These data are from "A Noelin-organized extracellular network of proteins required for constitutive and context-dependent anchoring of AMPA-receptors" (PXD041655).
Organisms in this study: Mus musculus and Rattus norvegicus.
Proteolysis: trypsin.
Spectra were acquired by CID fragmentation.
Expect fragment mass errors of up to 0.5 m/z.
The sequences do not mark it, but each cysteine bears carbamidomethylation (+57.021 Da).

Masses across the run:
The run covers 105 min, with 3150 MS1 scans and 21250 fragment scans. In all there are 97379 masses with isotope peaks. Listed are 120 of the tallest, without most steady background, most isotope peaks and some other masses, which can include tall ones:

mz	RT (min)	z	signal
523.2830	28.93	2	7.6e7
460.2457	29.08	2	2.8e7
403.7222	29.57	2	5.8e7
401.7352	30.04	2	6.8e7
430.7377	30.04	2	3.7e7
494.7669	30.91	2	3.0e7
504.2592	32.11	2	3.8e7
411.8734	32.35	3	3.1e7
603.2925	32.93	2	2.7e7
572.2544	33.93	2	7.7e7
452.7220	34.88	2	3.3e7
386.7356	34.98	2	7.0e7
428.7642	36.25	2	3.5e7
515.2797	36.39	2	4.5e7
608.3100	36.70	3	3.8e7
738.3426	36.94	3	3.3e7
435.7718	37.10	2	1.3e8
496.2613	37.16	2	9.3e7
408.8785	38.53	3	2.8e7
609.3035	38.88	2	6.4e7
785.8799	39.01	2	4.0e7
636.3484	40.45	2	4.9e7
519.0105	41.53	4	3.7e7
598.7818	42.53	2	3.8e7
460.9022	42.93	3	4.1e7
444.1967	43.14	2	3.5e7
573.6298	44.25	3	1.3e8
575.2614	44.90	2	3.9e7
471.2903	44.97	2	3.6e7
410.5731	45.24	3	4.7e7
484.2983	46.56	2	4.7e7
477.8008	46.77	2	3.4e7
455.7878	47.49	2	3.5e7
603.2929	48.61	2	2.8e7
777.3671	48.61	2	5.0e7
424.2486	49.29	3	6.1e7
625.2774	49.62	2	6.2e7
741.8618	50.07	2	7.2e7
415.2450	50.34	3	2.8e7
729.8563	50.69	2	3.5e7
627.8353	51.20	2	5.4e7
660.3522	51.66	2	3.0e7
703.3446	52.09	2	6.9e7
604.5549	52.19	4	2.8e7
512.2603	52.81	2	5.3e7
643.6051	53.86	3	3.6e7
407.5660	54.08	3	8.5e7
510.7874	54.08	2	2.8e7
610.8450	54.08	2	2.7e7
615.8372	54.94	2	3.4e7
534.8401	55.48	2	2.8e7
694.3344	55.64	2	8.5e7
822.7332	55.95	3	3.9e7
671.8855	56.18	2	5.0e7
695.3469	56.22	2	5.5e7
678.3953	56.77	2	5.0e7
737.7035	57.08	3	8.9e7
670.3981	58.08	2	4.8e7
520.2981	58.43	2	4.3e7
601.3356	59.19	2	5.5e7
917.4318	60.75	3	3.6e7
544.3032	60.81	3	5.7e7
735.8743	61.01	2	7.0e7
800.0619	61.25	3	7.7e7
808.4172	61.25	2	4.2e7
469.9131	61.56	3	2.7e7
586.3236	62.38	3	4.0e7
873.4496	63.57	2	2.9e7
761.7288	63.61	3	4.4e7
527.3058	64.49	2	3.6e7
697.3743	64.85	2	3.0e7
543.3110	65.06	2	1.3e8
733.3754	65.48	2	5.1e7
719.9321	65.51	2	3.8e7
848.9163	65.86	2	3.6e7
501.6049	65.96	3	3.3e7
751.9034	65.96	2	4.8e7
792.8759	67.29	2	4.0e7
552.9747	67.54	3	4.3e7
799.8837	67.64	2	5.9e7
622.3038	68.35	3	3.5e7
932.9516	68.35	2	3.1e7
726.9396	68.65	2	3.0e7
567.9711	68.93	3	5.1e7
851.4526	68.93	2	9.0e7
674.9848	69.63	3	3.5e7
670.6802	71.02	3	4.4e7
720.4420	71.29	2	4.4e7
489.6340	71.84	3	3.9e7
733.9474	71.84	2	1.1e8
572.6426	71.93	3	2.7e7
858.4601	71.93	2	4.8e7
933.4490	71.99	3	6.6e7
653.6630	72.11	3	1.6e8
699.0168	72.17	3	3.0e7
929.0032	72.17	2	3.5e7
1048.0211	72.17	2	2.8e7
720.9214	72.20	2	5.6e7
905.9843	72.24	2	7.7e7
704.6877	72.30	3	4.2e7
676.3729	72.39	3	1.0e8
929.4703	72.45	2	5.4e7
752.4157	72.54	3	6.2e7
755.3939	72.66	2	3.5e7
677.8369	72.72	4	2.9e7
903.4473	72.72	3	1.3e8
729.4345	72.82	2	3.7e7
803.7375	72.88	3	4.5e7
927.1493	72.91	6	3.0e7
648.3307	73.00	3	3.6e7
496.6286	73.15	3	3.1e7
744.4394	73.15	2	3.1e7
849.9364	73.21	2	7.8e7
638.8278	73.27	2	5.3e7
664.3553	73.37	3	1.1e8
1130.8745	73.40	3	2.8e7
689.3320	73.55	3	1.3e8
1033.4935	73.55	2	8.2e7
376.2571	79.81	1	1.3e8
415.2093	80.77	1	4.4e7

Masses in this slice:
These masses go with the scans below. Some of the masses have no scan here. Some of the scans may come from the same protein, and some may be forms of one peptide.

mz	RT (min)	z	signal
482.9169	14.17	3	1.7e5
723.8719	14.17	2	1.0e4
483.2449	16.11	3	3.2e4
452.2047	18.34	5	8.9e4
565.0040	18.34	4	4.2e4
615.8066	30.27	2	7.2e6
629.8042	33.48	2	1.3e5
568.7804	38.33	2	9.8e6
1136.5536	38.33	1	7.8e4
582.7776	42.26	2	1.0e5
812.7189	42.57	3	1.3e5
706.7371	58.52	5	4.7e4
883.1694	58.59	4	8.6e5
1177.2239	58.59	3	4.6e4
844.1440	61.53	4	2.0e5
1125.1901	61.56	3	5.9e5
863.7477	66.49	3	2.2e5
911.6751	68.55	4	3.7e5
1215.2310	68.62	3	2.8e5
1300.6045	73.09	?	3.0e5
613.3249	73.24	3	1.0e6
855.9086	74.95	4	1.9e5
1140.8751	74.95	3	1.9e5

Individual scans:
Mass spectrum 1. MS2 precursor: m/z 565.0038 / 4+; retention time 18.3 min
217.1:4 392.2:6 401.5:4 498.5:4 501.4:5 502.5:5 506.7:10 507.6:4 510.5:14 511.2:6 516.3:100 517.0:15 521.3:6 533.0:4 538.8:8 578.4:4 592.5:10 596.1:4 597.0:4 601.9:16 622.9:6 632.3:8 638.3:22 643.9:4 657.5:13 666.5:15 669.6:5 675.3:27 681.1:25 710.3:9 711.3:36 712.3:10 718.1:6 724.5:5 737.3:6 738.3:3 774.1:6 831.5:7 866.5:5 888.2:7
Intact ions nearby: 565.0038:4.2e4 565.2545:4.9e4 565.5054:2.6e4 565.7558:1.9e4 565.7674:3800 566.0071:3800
Leading candidate: SEEHIDSKEHAKESEEMGGK (prob. 99%)
What each peak is: 217.1 [b2+]; 392.2 [y4+]; 516.3 [y14+++]; 521.3 [y5+]; 592.5 [y16+++]; 596.1 [b5+]; 597.0 [b10++]; 601.9 [y11++]; 638.3 [y17+++]; 657.5 [y12-H2O++]; 666.5 [y12++ or b17+++]; 681.1 [y18+++]; 711.3 [b6+]; 712.3 [b6+ isotope]; 737.3 [y7+]; 738.3 [y7+ isotope]; 774.1 [y14++]; 831.5 [y15++]; 866.5 [y8+]; 888.2 [y16++]

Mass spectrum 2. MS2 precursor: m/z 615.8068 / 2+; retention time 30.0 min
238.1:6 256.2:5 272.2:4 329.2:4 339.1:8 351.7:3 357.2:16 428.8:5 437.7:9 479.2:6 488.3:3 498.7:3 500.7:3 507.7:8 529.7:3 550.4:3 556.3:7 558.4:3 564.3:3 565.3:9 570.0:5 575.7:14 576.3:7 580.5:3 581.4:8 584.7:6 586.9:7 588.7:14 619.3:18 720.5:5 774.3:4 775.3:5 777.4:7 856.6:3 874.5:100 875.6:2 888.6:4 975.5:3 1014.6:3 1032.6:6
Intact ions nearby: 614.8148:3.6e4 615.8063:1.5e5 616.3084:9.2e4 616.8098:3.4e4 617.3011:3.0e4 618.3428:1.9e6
Leading candidate: TPGTPGTPSYPR (prob. 99%)
What each peak is: 238.1 [b3-H2O+]; 256.2 [b3+]; 272.2 [y2+]; 329.2 [a4+]; 339.1 [b4-H2O+]; 357.2 [b4+]; 437.7 [y8++]; 488.3 [y9++]; 565.3 [y11++]; 619.3 [y5+]; 720.5 [y6+]; 777.4 [y7+]; 874.5 [y8+]; 875.6 [y8+ isotope]; 975.5 [y9+]; 1014.6 [y10-H2O+]; 1032.6 [y10+]

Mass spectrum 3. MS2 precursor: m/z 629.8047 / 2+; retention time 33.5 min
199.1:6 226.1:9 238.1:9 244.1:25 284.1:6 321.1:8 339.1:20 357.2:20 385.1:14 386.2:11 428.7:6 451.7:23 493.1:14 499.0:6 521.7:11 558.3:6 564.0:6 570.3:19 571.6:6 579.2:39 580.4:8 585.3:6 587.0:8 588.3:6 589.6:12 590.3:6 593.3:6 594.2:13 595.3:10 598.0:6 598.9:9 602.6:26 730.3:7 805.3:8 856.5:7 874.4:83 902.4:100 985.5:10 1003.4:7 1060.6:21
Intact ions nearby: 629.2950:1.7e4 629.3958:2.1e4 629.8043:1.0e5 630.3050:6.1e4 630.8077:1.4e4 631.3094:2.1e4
Leading candidate: TPGTPGTPS(+27.99)YPR (prob. 35%); alternatively none of these (prob. 65%)
What each peak is: 199.1 [b2+]; 238.1 [b3-H2O+]; 339.1 [b4-H2O+]; 357.2 [b4+]; 451.7 [y8++]; 493.1 [b6-H2O+ or y9-H2O++]; 570.3 [y11-H2O++]; 579.2 [y11++]; 594.2 [b7-H2O+]; 730.3 [y6-H2O+]; 805.3 [y7+]; 902.4 [y8+]; 985.5 [y9-H2O+]; 1003.4 [y9+]; 1060.6 [y10+]

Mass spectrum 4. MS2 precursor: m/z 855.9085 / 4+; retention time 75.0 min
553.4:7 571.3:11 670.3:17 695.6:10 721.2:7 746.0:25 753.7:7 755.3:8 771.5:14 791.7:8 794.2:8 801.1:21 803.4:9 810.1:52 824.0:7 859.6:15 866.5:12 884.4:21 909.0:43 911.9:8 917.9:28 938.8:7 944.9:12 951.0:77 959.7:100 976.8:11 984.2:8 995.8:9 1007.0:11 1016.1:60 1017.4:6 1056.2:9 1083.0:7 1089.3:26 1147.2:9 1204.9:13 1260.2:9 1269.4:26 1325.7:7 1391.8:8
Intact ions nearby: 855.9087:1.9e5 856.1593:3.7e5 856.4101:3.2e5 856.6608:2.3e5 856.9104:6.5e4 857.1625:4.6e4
Leading candidate: GVVESVVTIEDDFITVVQTTTDEGES(+27.99)GSHSVR (prob. 25%); alternatively GVVESVVTIEDDFITVVQTTTDEGESGS(+27.99)HSVR (prob. 15%); alternatively GVVESVVTIEDDFITVVQTTTDEGESGSHS(+27.99)VR (prob. 15%); alternatively GVVESVVTIEDDFITVVQTT(+27.99)TDEGESGSHSVR (prob. 10%); alternatively none of these (prob. 35%)
Same sequence; the site is what is uncertain.
What each peak is for the leading candidate: 553.4 [b6-H2O+]; 571.3 [b6+]; 670.3 [b7+]; 746.0 [y14++]; 771.5 [b8+]; 810.1 [y15++]; 859.6 [y16++]; 866.5 [b9-H2O+]; 884.4 [b9+ or y24+++]; 909.0 [y17++]; 917.9 [y25+++]; 951.0 [y26+++]; 959.7 [y18++]; 984.2 [y27+++]; 1007.0 [y19-H2O++ or y28-H2O+++]; 1016.1 [y19++]; 1056.2 [y29+++]; 1089.3 [y30+++ or y20++]; 1147.2 [y21++]; 1204.9 [y22++]; 1260.2 [y23-H2O++]; 1269.4 [y23++]; 1325.7 [y24++]

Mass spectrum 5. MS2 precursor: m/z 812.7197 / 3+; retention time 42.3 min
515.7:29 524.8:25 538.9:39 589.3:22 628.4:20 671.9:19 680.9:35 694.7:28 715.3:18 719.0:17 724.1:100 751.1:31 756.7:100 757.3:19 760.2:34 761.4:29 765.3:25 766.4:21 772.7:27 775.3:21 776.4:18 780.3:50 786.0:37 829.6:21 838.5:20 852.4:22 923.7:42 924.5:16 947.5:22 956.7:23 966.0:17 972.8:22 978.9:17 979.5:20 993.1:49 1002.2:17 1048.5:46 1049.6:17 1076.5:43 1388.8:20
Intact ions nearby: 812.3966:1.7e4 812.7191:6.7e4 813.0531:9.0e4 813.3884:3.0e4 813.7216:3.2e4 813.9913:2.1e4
Leading candidate: unidentified

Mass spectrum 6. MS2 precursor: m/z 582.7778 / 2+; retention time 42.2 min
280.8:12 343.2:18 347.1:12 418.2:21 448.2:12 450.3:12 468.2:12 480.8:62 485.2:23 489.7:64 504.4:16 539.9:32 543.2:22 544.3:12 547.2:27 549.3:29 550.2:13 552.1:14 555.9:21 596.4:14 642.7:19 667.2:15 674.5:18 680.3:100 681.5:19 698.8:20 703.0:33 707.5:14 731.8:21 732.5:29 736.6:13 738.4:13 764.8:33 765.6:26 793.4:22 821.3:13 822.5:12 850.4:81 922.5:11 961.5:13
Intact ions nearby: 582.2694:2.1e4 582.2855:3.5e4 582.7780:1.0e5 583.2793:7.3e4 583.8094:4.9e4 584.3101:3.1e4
Leading candidate: ADQGLDFAAT(+27.99)K (prob. 85%); alternatively none of these (prob. 15%)
What each peak is: 347.1 [y3+]; 418.2 [y4+]; 468.2 [b5-NH3+]; 480.8 [y9-H2O++]; 485.2 [b5+]; 489.7 [y9++]; 547.2 [y5-H2O+ or y10++]; 680.3 [y6+]; 681.5 [y6+ isotope]; 793.4 [y7+]; 850.4 [y8+]

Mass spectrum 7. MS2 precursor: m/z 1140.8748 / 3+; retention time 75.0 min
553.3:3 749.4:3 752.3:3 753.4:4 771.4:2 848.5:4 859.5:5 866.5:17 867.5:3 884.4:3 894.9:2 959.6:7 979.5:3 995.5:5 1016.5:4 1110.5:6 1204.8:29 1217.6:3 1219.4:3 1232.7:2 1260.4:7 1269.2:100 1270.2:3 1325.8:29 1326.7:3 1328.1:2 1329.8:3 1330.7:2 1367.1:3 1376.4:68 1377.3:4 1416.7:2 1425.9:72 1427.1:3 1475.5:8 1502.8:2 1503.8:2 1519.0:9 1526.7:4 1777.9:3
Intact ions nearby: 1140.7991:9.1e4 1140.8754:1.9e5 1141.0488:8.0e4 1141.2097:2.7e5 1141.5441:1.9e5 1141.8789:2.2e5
Leading candidate: unassigned

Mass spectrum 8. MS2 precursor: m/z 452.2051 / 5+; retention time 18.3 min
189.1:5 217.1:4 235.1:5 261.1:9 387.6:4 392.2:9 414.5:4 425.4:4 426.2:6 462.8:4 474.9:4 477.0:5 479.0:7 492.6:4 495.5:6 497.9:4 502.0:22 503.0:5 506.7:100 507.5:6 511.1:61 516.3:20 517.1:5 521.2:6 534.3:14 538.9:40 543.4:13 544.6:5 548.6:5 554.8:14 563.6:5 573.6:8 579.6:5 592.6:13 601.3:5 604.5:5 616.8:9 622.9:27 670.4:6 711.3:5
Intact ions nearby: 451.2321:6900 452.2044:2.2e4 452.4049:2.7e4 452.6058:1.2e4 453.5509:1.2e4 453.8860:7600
The same neutral mass as scan 1, at another charge and at about the same time. Shared peaks include that scan's b2+, b6+, y4+, y5+ and y14+++.
Leading candidate: SEEHIDSKEHAKESEEMGGK (prob. 99%)
What each peak is: 189.1 [a2+]; 217.1 [b2+]; 261.1 [y3+]; 392.2 [y4+]; 516.3 [y14+++]; 521.2 [y5+]; 554.8 [y15+++]; 622.9 [b16+++]; 711.3 [b6+]

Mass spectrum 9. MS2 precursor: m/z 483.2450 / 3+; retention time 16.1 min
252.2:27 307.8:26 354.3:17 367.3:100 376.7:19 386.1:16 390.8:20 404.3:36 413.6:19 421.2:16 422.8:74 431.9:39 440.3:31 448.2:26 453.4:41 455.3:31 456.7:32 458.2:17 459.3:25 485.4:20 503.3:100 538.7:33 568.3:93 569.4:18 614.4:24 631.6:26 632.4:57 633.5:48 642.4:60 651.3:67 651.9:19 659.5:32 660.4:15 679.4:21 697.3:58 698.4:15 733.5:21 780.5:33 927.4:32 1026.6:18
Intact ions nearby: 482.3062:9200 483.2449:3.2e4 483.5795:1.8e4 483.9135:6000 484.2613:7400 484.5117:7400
Leading candidate: EGGKVN(+0.98)ETEVKEK (prob. 95%)
What each peak is: 252.2 [y4++]; 354.3 [b4-H2O+]; 367.3 [y6++]; 404.3 [y3+]; 431.9 [y7++]; 440.3 [y12+++]; 485.4 [y4-H2O+]; 503.3 [y4+]; 538.7 [y9++]; 614.4 [y5-H2O+]; 631.6 [y11++]; 632.4 [y5+]; 642.4 [b12-H2O++]; 651.3 [b12++]; 733.5 [y6+]

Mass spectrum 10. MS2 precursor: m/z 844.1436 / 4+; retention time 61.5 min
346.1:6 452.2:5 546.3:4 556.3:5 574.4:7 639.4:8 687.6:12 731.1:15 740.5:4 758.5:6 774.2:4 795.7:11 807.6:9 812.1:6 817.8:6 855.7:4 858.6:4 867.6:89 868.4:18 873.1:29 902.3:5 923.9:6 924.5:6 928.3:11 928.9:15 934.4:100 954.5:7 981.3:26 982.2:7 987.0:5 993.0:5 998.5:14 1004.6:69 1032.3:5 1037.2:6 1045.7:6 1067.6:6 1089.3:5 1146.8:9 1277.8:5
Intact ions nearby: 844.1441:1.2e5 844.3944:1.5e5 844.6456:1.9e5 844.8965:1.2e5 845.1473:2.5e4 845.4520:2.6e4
Leading candidate: YTVPLPSPVQDSENLSGESGSFYEGTDDKVR (prob. 99%)
What each peak is: 556.3 [b5-H2O+]; 574.4 [b5+]; 687.6 [y12++]; 731.1 [y13++]; 740.5 [b7-H2O+]; 758.5 [b7+]; 795.7 [y14++]; 807.6 [y22+++]; 812.1 [b15-H2O++]; 858.6 [y16-H2O++]; 867.6 [y16++]; 873.1 [y24+++]; 923.9 [y17++]; 928.3 [y26-H2O+++]; 934.4 [y26+++]; 954.5 [b9+]; 981.3 [y18++]; 998.5 [y28-H2O+++ or y28-NH3+++]; 1004.6 [y28+++]; 1045.7 [y19++]; 1089.3 [y20++]; 1146.8 [y21++ or b22++]

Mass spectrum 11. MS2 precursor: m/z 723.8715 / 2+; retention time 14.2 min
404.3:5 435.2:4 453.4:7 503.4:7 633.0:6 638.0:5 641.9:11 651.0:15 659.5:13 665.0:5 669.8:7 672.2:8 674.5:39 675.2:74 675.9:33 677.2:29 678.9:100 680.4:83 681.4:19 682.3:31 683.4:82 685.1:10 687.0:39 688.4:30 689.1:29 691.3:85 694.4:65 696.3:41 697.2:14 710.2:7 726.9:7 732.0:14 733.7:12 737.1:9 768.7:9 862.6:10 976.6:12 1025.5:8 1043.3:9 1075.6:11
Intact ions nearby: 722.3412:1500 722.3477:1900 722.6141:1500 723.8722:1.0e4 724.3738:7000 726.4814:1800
Compared with scan 9, the neutral mass is about 0.98 Da lighter. Shared peaks include that scan's y3+, y4+ and y6+.
Leading candidate: EGGKVNETEVKEK (prob. 90%)
What each peak is: 404.3 [y3+]; 453.4 [b5-H2O+]; 503.4 [y4+]; 659.5 [y12++]; 733.7 [y6+]; 862.6 [y7+]; 976.6 [y8+]; 1025.5 [b10-H2O+]; 1075.6 [y9+]

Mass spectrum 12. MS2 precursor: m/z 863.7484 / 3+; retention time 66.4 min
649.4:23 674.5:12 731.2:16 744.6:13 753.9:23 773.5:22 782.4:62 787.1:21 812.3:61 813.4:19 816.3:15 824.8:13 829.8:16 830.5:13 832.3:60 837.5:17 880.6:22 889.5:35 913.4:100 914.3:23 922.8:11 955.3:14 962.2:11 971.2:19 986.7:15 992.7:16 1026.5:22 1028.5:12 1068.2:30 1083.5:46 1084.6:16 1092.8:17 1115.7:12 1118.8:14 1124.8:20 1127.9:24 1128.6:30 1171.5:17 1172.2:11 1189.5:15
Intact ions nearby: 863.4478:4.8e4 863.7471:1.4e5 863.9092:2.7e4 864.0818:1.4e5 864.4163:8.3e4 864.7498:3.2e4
Leading candidate: ESEEMGGKVELFGLGITYDQASTK (prob. 90%)
What each peak is: 649.4 [y6+]; 753.9 [b14++]; 773.5 [b15-H2O++]; 782.4 [b15++]; 812.3 [y7+]; 813.4 [y7+ isotope]; 880.6 [b17-H2O++]; 889.5 [b17++]; 913.4 [y8+]; 914.3 [y8+ isotope]; 971.2 [b18++]; 992.7 [y19++]; 1026.5 [y9+]; 1028.5 [b19++]; 1083.5 [y10+]; 1084.6 [y10+ isotope]; 1092.8 [b20++]; 1127.9 [b21++]; 1171.5 [b11-H2O+ or b22++]; 1189.5 [b11+]

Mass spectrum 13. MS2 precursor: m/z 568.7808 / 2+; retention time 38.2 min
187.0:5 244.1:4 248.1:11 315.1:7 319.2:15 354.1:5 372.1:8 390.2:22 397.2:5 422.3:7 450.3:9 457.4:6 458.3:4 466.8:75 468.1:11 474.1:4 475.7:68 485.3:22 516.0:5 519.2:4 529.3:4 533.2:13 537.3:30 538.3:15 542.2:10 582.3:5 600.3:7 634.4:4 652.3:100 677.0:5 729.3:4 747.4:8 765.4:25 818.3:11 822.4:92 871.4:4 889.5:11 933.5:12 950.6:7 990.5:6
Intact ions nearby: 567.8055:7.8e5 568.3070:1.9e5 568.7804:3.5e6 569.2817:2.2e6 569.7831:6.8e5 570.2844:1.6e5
Relative to scan 6, this peptide measures about 27.99 Da lighter. The peaks in common include that scan's b5+. Shifted by that mass: that scan's y3+ to 319.2, y4+ to 390.2, y6+ to 652.3, y7+ to 765.4, y8+ to 822.4.
Leading candidate: ADQGLDFAATK (prob. 99%)
What each peak is: 187.0 [b2+]; 248.1 [y2+]; 315.1 [b3+]; 319.2 [y3+]; 354.1 [b4-H2O+]; 372.1 [b4+]; 390.2 [y4+]; 466.8 [y9-H2O++]; 468.1 [b5-NH3+]; 475.7 [y9++]; 485.3 [b5+]; 519.2 [y5-H2O+]; 533.2 [y10++]; 537.3 [y5+]; 538.3 [y5+ isotope]; 582.3 [b6-H2O+]; 600.3 [b6+]; 634.4 [y6-H2O+]; 652.3 [y6+]; 729.3 [b7-H2O+]; 747.4 [b7+]; 765.4 [y7+]; 818.3 [b8+]; 822.4 [y8+]; 871.4 [b9-H2O+]; 889.5 [b9+]; 933.5 [y9-NH3+]; 950.6 [y9+]; 990.5 [b10+]

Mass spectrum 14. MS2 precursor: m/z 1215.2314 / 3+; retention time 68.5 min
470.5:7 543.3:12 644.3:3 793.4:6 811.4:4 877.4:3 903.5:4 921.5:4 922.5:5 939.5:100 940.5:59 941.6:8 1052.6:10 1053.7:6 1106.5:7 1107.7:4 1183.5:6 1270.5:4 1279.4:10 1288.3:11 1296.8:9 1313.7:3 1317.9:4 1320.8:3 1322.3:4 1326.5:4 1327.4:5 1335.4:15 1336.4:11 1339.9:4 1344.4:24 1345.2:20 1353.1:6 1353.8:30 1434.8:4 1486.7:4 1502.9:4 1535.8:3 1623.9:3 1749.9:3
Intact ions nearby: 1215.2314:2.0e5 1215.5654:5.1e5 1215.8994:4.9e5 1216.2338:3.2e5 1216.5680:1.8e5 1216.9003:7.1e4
Leading candidate: GHDLSPLASDILTNTSGSMDEGDDYLPPTTPAVEK (prob. 90%)
What each peak is: 470.5 [y9++]; 543.3 [y5+]; 644.3 [y6+]; 921.5 [y9-H2O+]; 922.5 [y9-NH3+]; 939.5 [y9+]; 940.5 [y9+ isotope]; 1052.6 [y10+]; 1053.7 [y10+ isotope]; 1106.5 [b11+]; 1107.7 [b11+ isotope]; 1296.8 [b25++]; 1313.7 [y12-NH3+]; 1320.8 [b13+]; 1344.4 [b26-H2O++ or b26-NH3++]; 1353.1 [b26++]; 1434.8 [b14+]; 1502.9 [y14+]; 1535.8 [b15+]

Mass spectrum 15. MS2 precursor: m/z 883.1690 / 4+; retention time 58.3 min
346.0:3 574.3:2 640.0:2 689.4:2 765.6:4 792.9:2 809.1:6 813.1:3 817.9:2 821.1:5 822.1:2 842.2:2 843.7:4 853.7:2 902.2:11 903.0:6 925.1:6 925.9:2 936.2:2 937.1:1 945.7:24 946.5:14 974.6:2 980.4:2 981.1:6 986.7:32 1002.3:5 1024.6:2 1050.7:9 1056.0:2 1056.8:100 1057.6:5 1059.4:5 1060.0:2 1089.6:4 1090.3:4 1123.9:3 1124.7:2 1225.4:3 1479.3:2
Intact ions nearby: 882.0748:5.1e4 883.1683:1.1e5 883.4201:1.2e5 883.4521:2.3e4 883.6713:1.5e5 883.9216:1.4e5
Relative to scan 10, this peptide measures about 156.10 Da heavier. Shifted by that mass, divided by the ion's charge: scan 10's y12++ to 765.6 (y13++ here), y13++ to 809.1 (y14++ here), y16++ to 945.7 (y17++ here), y17++ to 1002.3 (y18++ here), y18++ to 1059.4 (y19++ here).
Leading candidate: YTVPLPSPVQDSENLSGESGSFYEGTDDKVRR (prob. 90%)
What each peak is: 346.0 [b3-H2O+]; 765.6 [y13++]; 809.1 [y14++]; 902.2 [y16++]; 925.1 [y25+++]; 945.7 [y17++]; 1002.3 [y18++]; 1059.4 [y19++]; 1123.9 [y20++]

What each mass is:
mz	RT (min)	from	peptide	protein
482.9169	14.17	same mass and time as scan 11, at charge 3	EGGKVNETEVKEK	Map2
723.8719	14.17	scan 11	EGGKVNETEVKEK	Map2
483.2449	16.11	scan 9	EGGKVN(+0.98)ETEVKEK	Map2
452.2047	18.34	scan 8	SEEHIDSKEHAKESEEMGGK	Map2
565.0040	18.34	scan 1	SEEHIDSKEHAKESEEMGGK	Map2
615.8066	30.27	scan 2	TPGTPGTPSYPR	Map2
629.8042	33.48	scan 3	TPGTPGTPS(+27.99)YPR (only a guess)	Map2, if the peptide is right
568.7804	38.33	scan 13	ADQGLDFAATK	Map2
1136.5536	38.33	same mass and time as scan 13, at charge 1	ADQGLDFAATK	Map2
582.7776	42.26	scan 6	ADQGLDFAAT(+27.99)K	Map2
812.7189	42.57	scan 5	no label	-
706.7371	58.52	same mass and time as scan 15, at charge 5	YTVPLPSPVQDSENLSGESGSFYEGTDDKVRR	Map2
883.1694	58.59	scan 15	YTVPLPSPVQDSENLSGESGSFYEGTDDKVRR	Map2
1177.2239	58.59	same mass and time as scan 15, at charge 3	YTVPLPSPVQDSENLSGESGSFYEGTDDKVRR	Map2
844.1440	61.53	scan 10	YTVPLPSPVQDSENLSGESGSFYEGTDDKVR	Map2
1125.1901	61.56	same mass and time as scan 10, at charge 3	YTVPLPSPVQDSENLSGESGSFYEGTDDKVR	Map2
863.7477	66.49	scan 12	ESEEMGGKVELFGLGITYDQASTK	Map2
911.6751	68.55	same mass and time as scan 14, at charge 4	GHDLSPLASDILTNTSGSMDEGDDYLPPTTPAVEK	Map2
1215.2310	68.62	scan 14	GHDLSPLASDILTNTSGSMDEGDDYLPPTTPAVEK	Map2
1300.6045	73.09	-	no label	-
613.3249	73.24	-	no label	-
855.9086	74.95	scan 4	GVVESVVTIEDDFITVVQTTTDEGES(+27.99)GSHSVR (only a guess)	Map2, if the peptide is right
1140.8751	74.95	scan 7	no label	-

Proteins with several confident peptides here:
- Scans 1, 2, 6, 8, 9, 10, 11, 12, 13, 14 and 15: 8 peptides of Microtubule-associated protein 2 (Map2, P20357). These scans cover residues 722-756, 877-908, 969-1004, 1036-1046, 1107-1119 and 1617-1628 of its 1828 residues. Scans 3 and 4 may belong here too.